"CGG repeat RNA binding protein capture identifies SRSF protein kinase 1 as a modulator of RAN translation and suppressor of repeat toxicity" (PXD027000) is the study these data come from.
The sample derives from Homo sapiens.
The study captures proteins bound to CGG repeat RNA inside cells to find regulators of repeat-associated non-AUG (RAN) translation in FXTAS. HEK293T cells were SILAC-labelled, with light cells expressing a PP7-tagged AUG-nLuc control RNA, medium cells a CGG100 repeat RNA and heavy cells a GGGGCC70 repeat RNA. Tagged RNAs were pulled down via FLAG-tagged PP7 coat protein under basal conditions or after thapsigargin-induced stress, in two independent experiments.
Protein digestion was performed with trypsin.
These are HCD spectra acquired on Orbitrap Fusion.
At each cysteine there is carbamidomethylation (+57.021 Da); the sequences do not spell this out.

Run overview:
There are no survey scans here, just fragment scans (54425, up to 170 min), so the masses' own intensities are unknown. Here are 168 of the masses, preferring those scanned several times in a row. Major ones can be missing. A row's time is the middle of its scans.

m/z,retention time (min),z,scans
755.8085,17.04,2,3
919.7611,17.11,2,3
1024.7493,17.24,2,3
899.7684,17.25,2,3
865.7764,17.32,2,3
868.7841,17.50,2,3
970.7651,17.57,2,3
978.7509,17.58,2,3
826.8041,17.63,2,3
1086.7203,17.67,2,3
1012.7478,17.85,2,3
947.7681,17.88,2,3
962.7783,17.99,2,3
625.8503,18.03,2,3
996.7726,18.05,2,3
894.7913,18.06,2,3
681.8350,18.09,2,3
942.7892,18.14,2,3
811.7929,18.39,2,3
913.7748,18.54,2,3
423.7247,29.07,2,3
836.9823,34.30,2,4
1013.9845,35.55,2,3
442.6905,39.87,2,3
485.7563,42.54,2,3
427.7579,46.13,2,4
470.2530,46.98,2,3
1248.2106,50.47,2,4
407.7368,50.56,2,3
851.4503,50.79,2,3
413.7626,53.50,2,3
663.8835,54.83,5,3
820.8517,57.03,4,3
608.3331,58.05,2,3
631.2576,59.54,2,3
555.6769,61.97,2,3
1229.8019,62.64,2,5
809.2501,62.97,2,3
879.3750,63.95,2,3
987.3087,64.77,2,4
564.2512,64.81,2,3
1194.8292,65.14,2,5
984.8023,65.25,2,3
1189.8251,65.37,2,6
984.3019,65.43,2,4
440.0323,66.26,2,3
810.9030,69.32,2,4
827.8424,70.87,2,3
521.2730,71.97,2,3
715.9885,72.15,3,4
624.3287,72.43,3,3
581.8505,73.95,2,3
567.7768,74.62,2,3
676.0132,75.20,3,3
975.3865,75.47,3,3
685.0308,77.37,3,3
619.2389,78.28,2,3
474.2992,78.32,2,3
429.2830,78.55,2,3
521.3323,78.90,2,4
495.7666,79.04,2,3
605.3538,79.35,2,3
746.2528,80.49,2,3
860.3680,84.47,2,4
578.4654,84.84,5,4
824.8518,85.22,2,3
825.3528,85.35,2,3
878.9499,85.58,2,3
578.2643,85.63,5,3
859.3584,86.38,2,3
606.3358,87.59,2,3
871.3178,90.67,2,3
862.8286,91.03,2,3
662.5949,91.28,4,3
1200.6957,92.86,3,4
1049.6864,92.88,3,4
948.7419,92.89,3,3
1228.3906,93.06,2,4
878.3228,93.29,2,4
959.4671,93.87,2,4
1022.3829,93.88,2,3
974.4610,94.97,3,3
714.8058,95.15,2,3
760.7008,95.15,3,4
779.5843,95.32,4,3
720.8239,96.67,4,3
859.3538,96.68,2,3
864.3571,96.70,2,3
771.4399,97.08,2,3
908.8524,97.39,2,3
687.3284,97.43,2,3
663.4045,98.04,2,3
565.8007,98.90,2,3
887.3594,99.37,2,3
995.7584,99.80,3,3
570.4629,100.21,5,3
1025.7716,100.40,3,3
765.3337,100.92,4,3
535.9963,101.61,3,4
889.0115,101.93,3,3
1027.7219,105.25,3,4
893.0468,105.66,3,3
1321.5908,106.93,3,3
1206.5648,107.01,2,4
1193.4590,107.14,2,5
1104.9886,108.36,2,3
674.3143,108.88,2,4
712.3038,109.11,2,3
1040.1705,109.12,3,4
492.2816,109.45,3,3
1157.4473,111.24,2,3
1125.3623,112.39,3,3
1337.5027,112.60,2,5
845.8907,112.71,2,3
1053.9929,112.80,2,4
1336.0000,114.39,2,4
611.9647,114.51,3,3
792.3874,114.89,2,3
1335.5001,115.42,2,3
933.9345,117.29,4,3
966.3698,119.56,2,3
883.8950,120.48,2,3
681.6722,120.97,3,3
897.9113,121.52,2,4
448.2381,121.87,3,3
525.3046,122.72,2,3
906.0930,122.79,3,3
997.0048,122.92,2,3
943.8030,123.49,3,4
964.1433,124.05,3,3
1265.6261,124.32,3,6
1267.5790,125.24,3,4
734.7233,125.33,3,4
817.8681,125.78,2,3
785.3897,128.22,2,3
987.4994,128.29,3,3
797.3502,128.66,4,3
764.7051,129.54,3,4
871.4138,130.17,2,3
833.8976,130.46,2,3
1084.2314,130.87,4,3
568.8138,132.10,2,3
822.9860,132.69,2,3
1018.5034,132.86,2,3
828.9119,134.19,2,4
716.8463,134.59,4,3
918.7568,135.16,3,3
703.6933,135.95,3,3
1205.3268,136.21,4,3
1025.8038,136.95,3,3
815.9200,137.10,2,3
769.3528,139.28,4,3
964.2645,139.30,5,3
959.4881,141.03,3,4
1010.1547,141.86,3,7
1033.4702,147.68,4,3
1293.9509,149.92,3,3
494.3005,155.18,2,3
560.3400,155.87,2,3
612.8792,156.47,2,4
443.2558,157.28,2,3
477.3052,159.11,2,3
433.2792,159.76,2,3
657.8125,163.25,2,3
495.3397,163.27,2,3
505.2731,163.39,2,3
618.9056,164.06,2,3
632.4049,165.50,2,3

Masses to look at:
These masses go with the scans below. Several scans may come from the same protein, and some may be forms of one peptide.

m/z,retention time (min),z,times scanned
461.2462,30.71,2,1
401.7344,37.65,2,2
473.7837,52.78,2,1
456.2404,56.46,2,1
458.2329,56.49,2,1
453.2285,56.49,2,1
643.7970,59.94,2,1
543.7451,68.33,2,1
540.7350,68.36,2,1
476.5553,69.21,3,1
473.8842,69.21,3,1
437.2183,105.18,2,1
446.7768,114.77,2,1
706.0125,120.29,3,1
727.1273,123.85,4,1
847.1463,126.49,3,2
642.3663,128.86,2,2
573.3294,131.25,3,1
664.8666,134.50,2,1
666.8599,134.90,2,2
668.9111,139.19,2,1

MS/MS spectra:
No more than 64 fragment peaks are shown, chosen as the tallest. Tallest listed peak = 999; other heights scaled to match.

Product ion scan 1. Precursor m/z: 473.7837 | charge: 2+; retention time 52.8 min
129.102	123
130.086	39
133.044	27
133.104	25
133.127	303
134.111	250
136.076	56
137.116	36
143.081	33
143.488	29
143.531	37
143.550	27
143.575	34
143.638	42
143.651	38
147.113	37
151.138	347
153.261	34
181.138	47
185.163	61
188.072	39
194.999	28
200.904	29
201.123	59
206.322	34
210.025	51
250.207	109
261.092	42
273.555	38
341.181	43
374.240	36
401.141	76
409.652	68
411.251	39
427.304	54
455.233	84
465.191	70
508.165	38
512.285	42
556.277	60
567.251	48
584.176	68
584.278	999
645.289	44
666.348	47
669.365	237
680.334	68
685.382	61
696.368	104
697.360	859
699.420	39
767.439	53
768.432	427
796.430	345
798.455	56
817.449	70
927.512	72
Ions assigned:
y1 +K[Label:2H(4)] 151.138
y2 +V 250.207
b3 +R[Label:13C(6)]YE 455.233
b4 +E 584.278
b5 +I 697.360
b6 +V 796.430
y1-H2O 133.127
y1-NH3 134.111
b4-NH3 567.251
b5-NH3 680.334
a5 669.365
a6 768.432
imm. Y 136.076
Match: R[Label:13C(6)]YEEIVK[Label:2H(4)]
Estimated confidence: 98%
Could also be: none found
From: Elongation factor 1-alpha 1 (EEF1A1, P68104) (or a close relative)

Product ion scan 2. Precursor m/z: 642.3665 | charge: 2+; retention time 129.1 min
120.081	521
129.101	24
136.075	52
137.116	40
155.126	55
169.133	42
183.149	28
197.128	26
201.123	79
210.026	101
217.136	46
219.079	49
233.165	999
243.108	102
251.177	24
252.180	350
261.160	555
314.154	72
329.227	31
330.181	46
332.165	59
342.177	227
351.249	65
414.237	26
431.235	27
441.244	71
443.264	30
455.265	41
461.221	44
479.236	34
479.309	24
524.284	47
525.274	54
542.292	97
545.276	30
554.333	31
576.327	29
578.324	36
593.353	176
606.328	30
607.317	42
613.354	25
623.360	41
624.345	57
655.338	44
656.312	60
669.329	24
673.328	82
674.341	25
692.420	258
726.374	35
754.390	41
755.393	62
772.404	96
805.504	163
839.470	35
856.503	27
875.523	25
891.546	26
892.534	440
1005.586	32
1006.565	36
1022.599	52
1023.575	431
Ions assigned:
y1 +K[Label:13C(6)15N(2)] 155.126
y2 +P 252.180
y3 +V 351.249
y4 +Q 479.309
y5 +N 593.353
y6 +V 692.420
y7 +L 805.504
y8 +S 892.534
y9 +M 1023.575
b2 +FL 261.160
b4 +MS 479.236
y1-H2O 137.116
y5-NH3 576.327
b4-H2O 461.221
a2 233.165
int. VP-CO 169.133
int. VP 197.128
int. SL 201.123
int. MS 219.079
int. NQ 243.108
int. LMS-H2O 314.154
int. LMS 332.165
int. VNQ 342.177
int. SLVN 414.237
int. MSLV 431.235
int. VNQV 441.244
int. LVNQ 455.265
imm. F 120.081
Match: FLMSLVNQVPK[Label:13C(6)15N(2)]
Estimated confidence: 99%
Could also be: none found
From: Eukaryotic translation initiation factor 3 subunit F (EIF3F, O00303)

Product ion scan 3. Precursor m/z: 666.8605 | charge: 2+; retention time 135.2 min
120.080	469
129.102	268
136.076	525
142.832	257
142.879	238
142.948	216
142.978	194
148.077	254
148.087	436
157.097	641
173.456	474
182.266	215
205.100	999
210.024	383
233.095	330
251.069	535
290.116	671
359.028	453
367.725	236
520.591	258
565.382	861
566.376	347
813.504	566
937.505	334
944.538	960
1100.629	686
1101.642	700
Ions assigned:
y5 565.382
y7 +FT 813.504
y8 +M 944.538
y10 +GV 1100.629
b2 +TM 233.095
b3 +G 290.116
a2 205.100
int. GV-CO 129.102
int. GV 157.097
imm. F 120.080
y10 iso1 1101.642
Match: TMGVMFTPLTVK[Label:13C(6)15N(2)]
Estimated confidence: 90%
Could also be: none found
From: Eukaryotic translation initiation factor 3 subunit F (EIF3F, O00303)

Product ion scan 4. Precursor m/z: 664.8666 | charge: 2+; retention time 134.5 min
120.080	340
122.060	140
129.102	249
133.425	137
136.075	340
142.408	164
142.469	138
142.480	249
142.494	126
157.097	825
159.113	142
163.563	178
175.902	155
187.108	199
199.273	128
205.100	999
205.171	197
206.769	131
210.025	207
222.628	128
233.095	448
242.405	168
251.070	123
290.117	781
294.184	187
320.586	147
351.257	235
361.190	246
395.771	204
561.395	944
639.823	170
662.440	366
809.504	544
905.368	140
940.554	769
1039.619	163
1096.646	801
Against scan 3, this peptide measures about 3.99 Da lighter. The peaks in common include that scan's b2 and b3. Shifted by that mass: scan 3's y5 to 561.395, y7 to 809.504, y8 to 940.554, y10 to 1096.646.
Ions assigned:
y3 +TVK[Label:2H(4)] 351.257
y5 +PL 561.395
y6 +T 662.440
y7 +F 809.504
y8 +M 940.554
y9 +V 1039.619
y10 +G 1096.646
b2 +TM 233.095
b3 +G 290.117
a2 205.100
int. GV-CO 129.102
int. GV 157.097
imm. F 120.080
Match: TMGVMFTPLTVK[Label:2H(4)]
Estimated confidence: 99%
Could also be: none found
From: Eukaryotic translation initiation factor 3 subunit F (EIF3F, O00303)

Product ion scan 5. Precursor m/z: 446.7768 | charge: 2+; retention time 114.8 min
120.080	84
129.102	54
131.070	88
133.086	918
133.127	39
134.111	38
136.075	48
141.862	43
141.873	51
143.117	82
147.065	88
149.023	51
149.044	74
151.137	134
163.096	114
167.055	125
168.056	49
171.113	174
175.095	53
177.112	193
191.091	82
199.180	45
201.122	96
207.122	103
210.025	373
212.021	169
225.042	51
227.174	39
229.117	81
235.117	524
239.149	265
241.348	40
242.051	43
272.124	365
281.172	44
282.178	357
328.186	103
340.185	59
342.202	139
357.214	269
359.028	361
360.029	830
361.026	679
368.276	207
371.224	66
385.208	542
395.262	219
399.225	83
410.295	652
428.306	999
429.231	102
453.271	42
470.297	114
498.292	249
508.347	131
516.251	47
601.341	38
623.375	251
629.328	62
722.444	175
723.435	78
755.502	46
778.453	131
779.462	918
Ions assigned:
y1 +K[Label:2H(4)] 151.137
y2 +M 282.178
y3 +I 395.262
y4 +L 508.347
y5 +D 623.375
y6 +V 722.444
y7 +G 779.462
b2 +IG 171.113
b4 +VD 385.208
b5 +L 498.292
y1-H2O 133.127
y1-NH3 134.111
a2 143.117
a4 357.214
a5 470.297
int. GVD 272.124
int. VDL 328.186
int. DLI 342.202
Match: IGVDLIMK[Label:2H(4)]
Estimated confidence: 99%
Could also be: none found
From: Eukaryotic translation initiation factor 3 subunit F (EIF3F, O00303)

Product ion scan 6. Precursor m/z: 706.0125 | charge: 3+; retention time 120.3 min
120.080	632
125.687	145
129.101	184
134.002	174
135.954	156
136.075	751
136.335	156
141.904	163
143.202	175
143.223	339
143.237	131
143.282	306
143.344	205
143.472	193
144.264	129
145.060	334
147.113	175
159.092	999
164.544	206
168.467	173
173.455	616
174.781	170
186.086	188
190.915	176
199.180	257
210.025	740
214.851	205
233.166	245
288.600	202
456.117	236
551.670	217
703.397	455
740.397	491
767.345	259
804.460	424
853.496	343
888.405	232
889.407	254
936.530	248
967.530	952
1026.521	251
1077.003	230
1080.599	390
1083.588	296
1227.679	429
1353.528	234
Ions assigned:
y6 703.397
y7 +T 804.460
y8 +Y 967.530
y9 +I 1080.599
y10 +F 1227.679
b2 +SG 145.060
imm. F 120.080
imm. Y 136.075
imm. W 159.092
Match: SGAWDESGVFIYTTSNHIK[Label:2H(4)]
Estimated confidence: 90%
Could also be: none found
From: Coatomer subunit alpha (COPA, P53621)

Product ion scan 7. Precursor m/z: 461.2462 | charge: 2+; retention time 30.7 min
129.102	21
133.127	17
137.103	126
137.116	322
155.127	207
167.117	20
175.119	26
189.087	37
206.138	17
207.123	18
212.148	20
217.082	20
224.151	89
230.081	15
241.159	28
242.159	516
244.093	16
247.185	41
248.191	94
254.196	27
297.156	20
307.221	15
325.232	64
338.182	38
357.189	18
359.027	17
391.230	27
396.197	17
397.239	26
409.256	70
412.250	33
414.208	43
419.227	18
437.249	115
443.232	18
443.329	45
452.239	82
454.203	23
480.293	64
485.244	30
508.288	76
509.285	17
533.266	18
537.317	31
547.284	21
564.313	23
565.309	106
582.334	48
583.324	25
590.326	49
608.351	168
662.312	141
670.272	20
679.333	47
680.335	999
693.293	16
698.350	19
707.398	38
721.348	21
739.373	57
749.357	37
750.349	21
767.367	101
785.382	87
Ions assigned:
y1 +K[Label:13C(6)15N(2)] 155.127
y2 +S 242.159
y3 +D 357.189
y4 +G 414.208
y5 +A 485.244
y7 +NV 698.350
b3 +R[Label:13C(6)15N(4)]GN 338.182
b4 +V 437.249
b5 +A 508.288
b6 +G 565.309
b7 +D 680.335
b8 +S 767.367
y1-H2O 137.116
y2-H2O 224.151
y4-H2O 396.197
b8-H2O 749.357
a4 409.256
a5 480.293
a6 537.317
a8 739.373
parent-H2O++ 452.239
int. AGD 244.093
Match: R[Label:13C(6)15N(4)]GNVAGDSK[Label:13C(6)15N(2)]
Estimated confidence: 99%
Could also be: none found
From: Elongation factor 1-alpha 1 (EEF1A1, P68104) (or a close relative)

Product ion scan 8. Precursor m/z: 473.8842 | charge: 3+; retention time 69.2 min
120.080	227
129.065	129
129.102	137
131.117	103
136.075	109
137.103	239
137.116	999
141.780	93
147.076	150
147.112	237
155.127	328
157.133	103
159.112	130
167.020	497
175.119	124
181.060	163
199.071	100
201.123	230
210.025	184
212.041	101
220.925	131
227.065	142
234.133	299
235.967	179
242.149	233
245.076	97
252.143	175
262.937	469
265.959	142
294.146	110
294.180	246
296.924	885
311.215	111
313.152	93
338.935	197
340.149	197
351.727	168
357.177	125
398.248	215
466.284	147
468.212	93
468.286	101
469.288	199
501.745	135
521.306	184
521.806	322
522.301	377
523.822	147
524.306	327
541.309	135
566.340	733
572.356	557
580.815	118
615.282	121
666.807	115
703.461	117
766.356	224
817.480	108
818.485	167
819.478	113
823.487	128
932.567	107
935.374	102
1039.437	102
Ions assigned:
y1 +K 147.112
y2 +F 294.180
y4 +EV 522.301
y6 +DE 766.356
y8++ +HV 501.745
y11++ +SQD 666.807
y1-H2O 129.102
a2 147.076
parent-NH3+++ 468.212
imm. F 120.080
Match: SSQDHVDEEVFK
Estimated confidence: 90%
Could also be: none found
From: Serine/threonine-protein kinase RIO1 (RIOK1, Q9BRS2)

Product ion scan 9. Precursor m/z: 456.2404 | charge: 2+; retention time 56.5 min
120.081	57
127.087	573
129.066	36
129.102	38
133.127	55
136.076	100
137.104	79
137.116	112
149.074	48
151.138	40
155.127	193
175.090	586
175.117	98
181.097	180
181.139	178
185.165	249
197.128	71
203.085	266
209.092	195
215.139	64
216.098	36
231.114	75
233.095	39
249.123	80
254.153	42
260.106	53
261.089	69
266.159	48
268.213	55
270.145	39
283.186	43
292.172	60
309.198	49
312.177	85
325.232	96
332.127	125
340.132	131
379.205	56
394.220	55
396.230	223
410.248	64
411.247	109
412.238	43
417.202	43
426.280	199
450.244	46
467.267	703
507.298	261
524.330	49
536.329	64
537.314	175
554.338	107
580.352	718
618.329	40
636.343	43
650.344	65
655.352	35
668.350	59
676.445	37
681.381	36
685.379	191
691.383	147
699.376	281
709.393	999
Ions assigned:
y1 +R[Label:13C(6)] 181.139
y2 +Q 309.198
y3 +S 396.230
y4 +A 467.267
y5 +I 580.352
y6 +E 709.393
b2 +AM 203.085
b3 +E 332.127
y2-NH3 292.172
y3-NH3 379.205
y4-NH3 450.244
y6-H2O 691.383
a2 175.090
int. SQ 216.098
int. ME-CO 233.095
int. ME 261.089
Match: AMEIASQR[Label:13C(6)]
Estimated confidence: 99%
Could also be: none found
From: Serine/threonine-protein kinase RIO1 (RIOK1, Q9BRS2)

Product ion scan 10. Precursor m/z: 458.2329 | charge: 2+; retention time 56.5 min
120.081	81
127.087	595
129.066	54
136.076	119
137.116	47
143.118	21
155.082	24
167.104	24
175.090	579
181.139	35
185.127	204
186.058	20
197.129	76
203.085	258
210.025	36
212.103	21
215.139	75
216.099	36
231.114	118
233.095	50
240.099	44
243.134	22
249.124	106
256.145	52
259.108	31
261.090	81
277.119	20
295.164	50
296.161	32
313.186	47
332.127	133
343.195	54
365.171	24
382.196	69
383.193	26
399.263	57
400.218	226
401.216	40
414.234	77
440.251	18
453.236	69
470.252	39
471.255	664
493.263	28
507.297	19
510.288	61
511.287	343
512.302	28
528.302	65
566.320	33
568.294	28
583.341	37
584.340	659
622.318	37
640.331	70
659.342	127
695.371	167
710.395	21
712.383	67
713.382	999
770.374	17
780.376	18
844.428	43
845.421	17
Compared with scan 9, this peptide measures about 3.98 Da heavier. Recurring here: that scan's b2 and b3. Moved by the same mass: that scan's y1 to 185.127, y2 to 313.186, y3 to 400.218, y4 to 471.255, y5 to 584.340.
Ions assigned:
y1 +R[Label:13C(6)15N(4)] 185.127
y2 +Q 313.186
y3 +S 400.218
y4 +A 471.255
y5 +I 584.340
y6 +E 713.382
y7 +M 844.428
b2 +AM 203.085
b3 +E 332.127
y2-NH3 296.161
y3-NH3 383.193
y6-H2O 695.371
a2 175.090
int. EI-CO 215.139
int. SQ 216.099
int. ME-CO 233.095
int. EI 243.134
int. ME 261.090
Match: AMEIASQR[Label:13C(6)15N(4)]
Estimated confidence: 99%
Could also be: none found
From: Serine/threonine-protein kinase RIO1 (RIOK1, Q9BRS2)

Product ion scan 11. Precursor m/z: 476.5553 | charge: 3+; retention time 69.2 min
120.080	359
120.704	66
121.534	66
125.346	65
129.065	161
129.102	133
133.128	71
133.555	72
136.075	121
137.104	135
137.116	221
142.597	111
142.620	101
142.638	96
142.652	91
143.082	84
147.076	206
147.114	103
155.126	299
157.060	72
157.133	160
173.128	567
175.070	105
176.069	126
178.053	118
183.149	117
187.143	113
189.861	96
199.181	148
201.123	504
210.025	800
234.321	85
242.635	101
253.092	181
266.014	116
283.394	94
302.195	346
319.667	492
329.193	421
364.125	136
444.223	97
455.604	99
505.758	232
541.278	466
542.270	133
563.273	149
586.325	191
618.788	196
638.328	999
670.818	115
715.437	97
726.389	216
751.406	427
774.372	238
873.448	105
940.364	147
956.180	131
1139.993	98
Relative to scan 8, this peptide measures about 8.01 Da heavier. Shifted by that mass, divided by the ion's charge: that scan's y1 to 155.126, y2 to 302.195, y6 to 774.372, y8++ to 505.758, y11++ to 670.818.
Ions assigned:
y1 +K[Label:13C(6)15N(2)] 155.126
y2 +F 302.195
y6 774.372
y7 +V 873.448
y8++ +H 505.758
y9++ +D 563.273
y11++ +SQ 670.818
b2 +SS 175.070
y1-H2O 137.116
y10-NH3++ 618.788
b2-H2O 157.060
a2 147.076
imm. F 120.080
Match: SSQDHVDEEVFK[Label:13C(6)15N(2)]
Estimated confidence: 99%
Could also be: none found
From: Serine/threonine-protein kinase RIO1 (RIOK1, Q9BRS2)

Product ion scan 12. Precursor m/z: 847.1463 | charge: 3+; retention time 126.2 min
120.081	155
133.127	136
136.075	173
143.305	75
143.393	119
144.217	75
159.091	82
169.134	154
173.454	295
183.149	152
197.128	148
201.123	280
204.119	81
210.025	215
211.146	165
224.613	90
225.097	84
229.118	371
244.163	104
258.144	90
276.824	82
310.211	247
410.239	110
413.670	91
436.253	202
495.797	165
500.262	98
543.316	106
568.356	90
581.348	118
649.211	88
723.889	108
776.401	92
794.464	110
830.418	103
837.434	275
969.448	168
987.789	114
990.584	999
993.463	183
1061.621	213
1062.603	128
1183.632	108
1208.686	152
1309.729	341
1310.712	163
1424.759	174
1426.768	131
Ions assigned:
y5 581.348
y7 +NV 794.464
y9 +PV 990.584
y9++ 495.797
y10 +A 1061.621
y11 +F 1208.686
y12 +T 1309.729
b2 +VE 229.118
y1-H2O 133.127
a2 201.123
int. TGV 258.144
int. PVNV 410.239
imm. F 120.081
Match: VETGVLK[Label:2H(4)]PGM[Oxidation]VVTFAPVNVTTEVK[Label:2H(4)]
Estimated confidence: 65%
Could also be: VETGVLK[Label:2H(4)]P[Oxidation]GMVVTFAPVNVTTEVK[Label:2H(4)], 20%
Localization is not certain.
From: Elongation factor 1-alpha 1 (EEF1A1, P68104) (or a close relative)

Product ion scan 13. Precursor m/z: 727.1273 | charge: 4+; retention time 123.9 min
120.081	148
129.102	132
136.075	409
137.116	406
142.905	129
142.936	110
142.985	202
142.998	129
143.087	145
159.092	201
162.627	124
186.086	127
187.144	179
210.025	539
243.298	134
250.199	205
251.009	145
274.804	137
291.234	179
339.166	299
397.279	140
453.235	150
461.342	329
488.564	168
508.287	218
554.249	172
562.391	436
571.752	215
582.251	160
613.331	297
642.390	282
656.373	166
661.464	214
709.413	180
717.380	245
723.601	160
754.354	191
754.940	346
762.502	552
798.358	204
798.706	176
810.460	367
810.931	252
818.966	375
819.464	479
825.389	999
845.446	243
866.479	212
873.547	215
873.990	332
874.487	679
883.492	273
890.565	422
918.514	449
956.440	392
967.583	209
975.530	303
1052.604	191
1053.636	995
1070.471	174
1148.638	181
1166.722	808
Ions assigned:
y2 +K[Label:13C(6)15N(2)]K[Label:13C(6)15N(2)] 291.234
y4 +GL 461.342
y5 +T 562.391
y6 +V 661.464
y7 +T 762.502
y8 +Q 890.565
y9 +Y 1053.636
y10 +L 1166.722
y13++ +DNI 754.940
y14++ +Q 818.966
y16++ +AQ 918.514
y17++ +N 975.530
b2 +LK[Label:13C(6)15N(2)] 250.199
b4 +EE 508.287
b6 +DM 754.354
b7 +A 825.389
b8 +M 956.440
b9 +N 1070.471
y1-H2O 137.116
y8-NH3 873.547
y14-NH3++ 810.460
y15-H2O++ 873.990
y15-NH3++ 874.487
int. NA 186.086
imm. Y 136.075
y14++ iso1 819.464
Match: LK[Label:13C(6)15N(2)]EEDMAMNAQQDNILYQTVTGLK[Label:13C(6)15N(2)]K[Label:13C(6)15N(2)]
Estimated confidence: 99%
Could also be: none found
From: Serine/threonine-protein kinase RIO1 (RIOK1, Q9BRS2)

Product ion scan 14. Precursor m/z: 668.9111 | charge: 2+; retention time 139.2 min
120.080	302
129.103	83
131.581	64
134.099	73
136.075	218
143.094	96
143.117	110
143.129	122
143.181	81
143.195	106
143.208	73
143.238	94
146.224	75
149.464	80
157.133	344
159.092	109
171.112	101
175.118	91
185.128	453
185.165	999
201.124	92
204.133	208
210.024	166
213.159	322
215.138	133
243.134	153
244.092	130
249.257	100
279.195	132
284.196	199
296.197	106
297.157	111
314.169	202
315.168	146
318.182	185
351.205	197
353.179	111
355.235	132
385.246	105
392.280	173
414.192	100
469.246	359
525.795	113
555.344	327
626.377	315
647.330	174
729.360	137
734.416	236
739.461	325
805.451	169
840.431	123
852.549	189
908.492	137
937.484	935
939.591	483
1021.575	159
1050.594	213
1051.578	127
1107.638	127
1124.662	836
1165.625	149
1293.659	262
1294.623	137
Ions assigned:
y2 +QK[Label:2H(4)] 279.195
y3 +L 392.280
y4 +Y 555.344
y5 +A 626.377
y6 +I 739.461
y7 +I 852.549
y8 +S 939.591
y10 +GQ 1124.662
b2 +LV 213.159
y9-NH3 1050.594
y10-NH3 1107.638
a2 185.165
int. SIIA 385.246
imm. Y 136.075
Match: LVGQSIIAYLQK[Label:2H(4)]
Estimated confidence: 99%
Could also be: none found
From: Coatomer subunit alpha (COPA, P53621)

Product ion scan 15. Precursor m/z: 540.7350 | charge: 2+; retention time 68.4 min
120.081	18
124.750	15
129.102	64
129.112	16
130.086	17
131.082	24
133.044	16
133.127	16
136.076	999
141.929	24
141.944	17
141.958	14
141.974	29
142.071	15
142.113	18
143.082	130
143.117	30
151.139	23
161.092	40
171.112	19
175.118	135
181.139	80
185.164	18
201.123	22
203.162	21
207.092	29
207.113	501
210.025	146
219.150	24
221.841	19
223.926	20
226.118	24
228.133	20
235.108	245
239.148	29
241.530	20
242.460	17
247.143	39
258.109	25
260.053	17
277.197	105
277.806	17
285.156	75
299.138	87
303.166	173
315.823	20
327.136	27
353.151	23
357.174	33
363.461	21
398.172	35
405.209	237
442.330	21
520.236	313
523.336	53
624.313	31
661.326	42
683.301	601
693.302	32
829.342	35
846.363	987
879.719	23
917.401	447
Ions assigned:
y1 +R 175.118
y3 +TE 405.209
y4 +D 520.236
y5 +Y 683.301
y6 +Y 846.363
y7 +A 917.401
b2 +YA 235.108
b3 +Y 398.172
y6-NH3 829.342
a2 207.113
int. YY-CO 299.138
int. YY 327.136
imm. Y 136.076
Match: YAYYDTER
Estimated confidence: 99%
Could also be: none found
From: Eukaryotic translation initiation factor 3 subunit F (EIF3F, O00303)

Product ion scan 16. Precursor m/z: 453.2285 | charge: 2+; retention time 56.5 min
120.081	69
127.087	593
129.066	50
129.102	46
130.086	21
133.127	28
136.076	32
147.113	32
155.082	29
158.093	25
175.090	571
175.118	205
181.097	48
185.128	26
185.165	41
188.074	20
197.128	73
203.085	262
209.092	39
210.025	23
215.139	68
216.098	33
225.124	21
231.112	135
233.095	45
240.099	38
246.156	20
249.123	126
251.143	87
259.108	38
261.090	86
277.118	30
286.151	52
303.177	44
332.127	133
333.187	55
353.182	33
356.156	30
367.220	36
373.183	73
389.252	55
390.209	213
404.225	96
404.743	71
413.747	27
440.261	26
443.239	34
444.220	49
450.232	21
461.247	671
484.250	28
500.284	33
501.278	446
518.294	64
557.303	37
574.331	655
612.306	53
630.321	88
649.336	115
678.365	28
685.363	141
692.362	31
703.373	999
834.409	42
Compared with scan 9, the neutral mass is about 6.02 Da lighter. Shared peaks include that scan's b2 and b3. Shifted by that mass: that scan's y1 to 175.118, y2 to 303.177, y3 to 390.209, y4 to 461.247, y5 to 574.331.
Ions assigned:
y1 +R 175.118
y2 +Q 303.177
y3 +S 390.209
y4 +A 461.247
y5 +I 574.331
y6 +E 703.373
y7 +M 834.409
b2 +AM 203.085
b3 +E 332.127
y1-NH3 158.093
y2-NH3 286.151
y3-NH3 373.183
y4-H2O 443.239
y5-NH3 557.303
y6-H2O 685.363
a2 175.090
parent-H2O++ 444.220
int. IA 185.128
int. SQ 216.098
int. ME-CO 233.095
int. ME 261.090
Match: AMEIASQR
Estimated confidence: 99%
Could also be: none found
From: Serine/threonine-protein kinase RIO1 (RIOK1, Q9BRS2)

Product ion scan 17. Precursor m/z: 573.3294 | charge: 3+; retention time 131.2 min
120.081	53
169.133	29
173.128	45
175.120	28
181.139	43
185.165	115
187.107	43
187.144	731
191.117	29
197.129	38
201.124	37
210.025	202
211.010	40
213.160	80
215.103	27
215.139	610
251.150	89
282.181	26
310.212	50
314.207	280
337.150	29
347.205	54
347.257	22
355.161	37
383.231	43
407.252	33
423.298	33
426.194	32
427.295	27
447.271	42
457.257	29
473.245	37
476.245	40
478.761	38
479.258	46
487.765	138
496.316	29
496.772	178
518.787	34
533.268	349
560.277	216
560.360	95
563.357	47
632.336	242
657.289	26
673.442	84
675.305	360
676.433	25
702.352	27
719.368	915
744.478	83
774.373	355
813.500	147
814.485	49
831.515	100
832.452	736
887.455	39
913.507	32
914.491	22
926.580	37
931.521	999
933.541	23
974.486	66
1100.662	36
Ions assigned:
y1 +R[Label:13C(6)] 181.139
y3 +YE 473.245
y4 +S 560.277
y5 +D 675.305
y6 +V 774.373
y7 +I 887.455
y8 +S 974.486
b2 +LH 251.150
b4 +PV 447.271
b5 +I 560.360
b6 +L 673.442
b7 +A 744.478
b8 +S 831.515
y5-H2O 657.289
b8-H2O 813.500
b8-H2O++ 407.252
b9-H2O 926.580
int. PVI 310.212
int. PVIL 423.298
Match: LHPVILASIVDSYER[Label:13C(6)]
Estimated confidence: 90%
Could also be: none found
From: Eukaryotic translation initiation factor 3 subunit F (EIF3F, O00303)

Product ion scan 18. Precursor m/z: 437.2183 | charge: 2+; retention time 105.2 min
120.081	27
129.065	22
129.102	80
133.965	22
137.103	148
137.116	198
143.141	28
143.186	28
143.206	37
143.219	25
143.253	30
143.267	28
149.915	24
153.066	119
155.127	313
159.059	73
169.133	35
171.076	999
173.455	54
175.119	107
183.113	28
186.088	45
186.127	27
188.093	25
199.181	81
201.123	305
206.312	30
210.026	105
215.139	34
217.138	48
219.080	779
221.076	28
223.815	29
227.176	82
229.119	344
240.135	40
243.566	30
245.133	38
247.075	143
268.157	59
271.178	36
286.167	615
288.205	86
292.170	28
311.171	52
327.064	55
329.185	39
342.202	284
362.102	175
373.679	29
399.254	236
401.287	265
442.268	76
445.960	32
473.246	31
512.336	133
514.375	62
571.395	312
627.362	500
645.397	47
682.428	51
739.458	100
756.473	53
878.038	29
Ions assigned:
y1 +K[Label:13C(6)15N(2)] 155.127
y2 +M 286.167
y3 +I 399.254
y4 +I 512.336
y5 +D 627.362
b2 +DM 247.075
b3 +D 362.102
y1-H2O 137.116
y2-H2O 268.157
a2 219.080
int. DII 342.202
int. MDII 473.246
Match: DMDIIMK[Label:13C(6)15N(2)]
Estimated confidence: 99%
Could also be: none found
From: Serine/threonine-protein kinase RIO1 (RIOK1, Q9BRS2)

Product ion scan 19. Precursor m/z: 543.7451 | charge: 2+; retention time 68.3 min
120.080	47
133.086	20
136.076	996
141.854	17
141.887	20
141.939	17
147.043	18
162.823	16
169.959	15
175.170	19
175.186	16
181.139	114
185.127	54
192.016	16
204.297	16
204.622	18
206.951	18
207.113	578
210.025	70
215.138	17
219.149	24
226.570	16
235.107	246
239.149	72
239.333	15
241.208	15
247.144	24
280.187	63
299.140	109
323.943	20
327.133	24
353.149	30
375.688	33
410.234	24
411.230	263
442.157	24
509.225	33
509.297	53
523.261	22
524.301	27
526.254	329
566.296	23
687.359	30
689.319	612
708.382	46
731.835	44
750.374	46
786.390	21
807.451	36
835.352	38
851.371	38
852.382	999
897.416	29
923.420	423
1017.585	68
Against scan 15, this peptide measures about 6.02 Da heavier. The peaks in common include that scan's b2. Shifted by that mass: that scan's y1 to 181.139, y3 to 411.230, y4 to 526.254, y5 to 689.319, y6 to 852.382.
Ions assigned:
y1 +R[Label:13C(6)] 181.139
y3 +TE 411.230
y4 +D 526.254
y5 +Y 689.319
y6 +Y 852.382
y7 +A 923.420
b2 +YA 235.107
y4-NH3 509.225
y6-NH3 835.352
a2 207.113
int. YY-CO 299.140
int. YY 327.133
imm. Y 136.076
Match: YAYYDTER[Label:13C(6)]
Estimated confidence: 99%
Could also be: none found
From: Eukaryotic translation initiation factor 3 subunit F (EIF3F, O00303)

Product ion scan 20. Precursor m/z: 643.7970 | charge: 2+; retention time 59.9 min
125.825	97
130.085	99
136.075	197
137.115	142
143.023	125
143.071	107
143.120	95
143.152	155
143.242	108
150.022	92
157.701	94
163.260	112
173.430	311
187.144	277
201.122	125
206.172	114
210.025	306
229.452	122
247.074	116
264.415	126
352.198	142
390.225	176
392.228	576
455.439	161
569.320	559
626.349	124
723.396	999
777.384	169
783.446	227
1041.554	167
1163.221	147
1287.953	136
Ions assigned:
y5 626.349
y6 +P 723.396
b2 +MD 247.074
imm. Y 136.075
Match: MDSTEPPYSQK[Label:2H(4)]
Estimated confidence: 65%
Could also be: none found
From: Elongation factor 1-alpha 1 (EEF1A1, P68104) (or a close relative), if the peptide is right

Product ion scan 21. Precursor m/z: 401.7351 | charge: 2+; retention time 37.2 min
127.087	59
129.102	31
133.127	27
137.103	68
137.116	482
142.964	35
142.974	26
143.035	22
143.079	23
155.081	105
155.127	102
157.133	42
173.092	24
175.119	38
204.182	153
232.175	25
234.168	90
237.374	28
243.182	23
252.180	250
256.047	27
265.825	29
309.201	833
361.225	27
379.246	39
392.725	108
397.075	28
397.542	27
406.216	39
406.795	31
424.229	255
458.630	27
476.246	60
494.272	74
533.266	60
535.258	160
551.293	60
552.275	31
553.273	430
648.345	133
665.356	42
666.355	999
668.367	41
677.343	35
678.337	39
Ions assigned:
y1 +K[Label:13C(6)15N(2)] 155.127
y2 +P 252.180
y3 +G 309.201
y4 +D 424.229
y5 +E 553.273
y6 +L 666.355
b3 +K[Label:13C(6)15N(2)]LE 379.246
b4 +D 494.272
b5 +G 551.293
b6 +P 648.345
y1-H2O 137.116
y2-H2O 234.168
y4-H2O 406.216
y5-H2O 535.258
int. GP-CO 127.087
int. GP 155.081
Match: K[Label:13C(6)15N(2)]LEDGPK[Label:13C(6)15N(2)]
Estimated confidence: 99%
Could also be: none found
From: Elongation factor 1-alpha 1 (EEF1A1, P68104) (or a close relative)

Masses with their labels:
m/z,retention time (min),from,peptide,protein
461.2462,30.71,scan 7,R[Label:13C(6)15N(4)]GNVAGDSK[Label:13C(6)15N(2)],EEF1A1 (or a close relative)
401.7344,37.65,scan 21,K[Label:13C(6)15N(2)]LEDGPK[Label:13C(6)15N(2)],EEF1A1 (or a close relative)
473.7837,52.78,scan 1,R[Label:13C(6)]YEEIVK[Label:2H(4)],EEF1A1 (or a close relative)
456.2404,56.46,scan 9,AMEIASQR[Label:13C(6)],RIOK1
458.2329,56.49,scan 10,AMEIASQR[Label:13C(6)15N(4)],RIOK1
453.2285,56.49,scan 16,AMEIASQR,RIOK1
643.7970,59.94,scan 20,MDSTEPPYSQK[Label:2H(4)] (uncertain),"EEF1A1 (or a close relative), if the peptide is right"
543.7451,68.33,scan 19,YAYYDTER[Label:13C(6)],EIF3F
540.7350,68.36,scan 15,YAYYDTER,EIF3F
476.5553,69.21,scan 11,SSQDHVDEEVFK[Label:13C(6)15N(2)],RIOK1
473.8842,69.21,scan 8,SSQDHVDEEVFK,RIOK1
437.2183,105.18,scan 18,DMDIIMK[Label:13C(6)15N(2)],RIOK1
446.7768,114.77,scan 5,IGVDLIMK[Label:2H(4)],EIF3F
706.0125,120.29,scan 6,SGAWDESGVFIYTTSNHIK[Label:2H(4)],COPA
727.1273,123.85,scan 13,LK[Label:13C(6)15N(2)]EEDMAMNAQQDNILYQTVTGLK[Label:13C(6)15N(2)]K[Label:13C(6)15N(2)],RIOK1
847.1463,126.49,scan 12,VETGVLK[Label:2H(4)]PGM[Oxidation]VVTFAPVNVTTEVK[Label:2H(4)] (site uncertain),EEF1A1 (or a close relative)
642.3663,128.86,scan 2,FLMSLVNQVPK[Label:13C(6)15N(2)],EIF3F
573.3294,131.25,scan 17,LHPVILASIVDSYER[Label:13C(6)],EIF3F
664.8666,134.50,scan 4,TMGVMFTPLTVK[Label:2H(4)],EIF3F
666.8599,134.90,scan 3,TMGVMFTPLTVK[Label:13C(6)15N(2)],EIF3F
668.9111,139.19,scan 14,LVGQSIIAYLQK[Label:2H(4)],COPA

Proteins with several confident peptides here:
- Scans 1, 7, 12 and 21: 4 peptides of Elongation factor 1-alpha 1 (EEF1A1, P68104). These scans cover residues 166-172, 267-290, 322-330 and 386-392 of its 462 residues. Each could also come from a close relative. Scan 20 may belong here too.
- Scans 2, 3, 4, 5, 15, 17 and 19: 5 peptides of Eukaryotic translation initiation factor 3 subunit F (EIF3F, O00303). These scans cover residues 94-108, 227-254 and 307-317 of its 357 residues.
- Scans 6 and 14: 2 peptides of Coatomer subunit alpha (COPA, P53621). These scans cover residues 532-550 and 620-631 of its 1224 residues.
- Scans 8, 9, 10, 11, 13, 16 and 18: 4 peptides of Serine/threonine-protein kinase RIO1 (RIOK1, Q9BRS2). These scans cover residues 402-409, 415-426 and 443-474 of its 568 residues.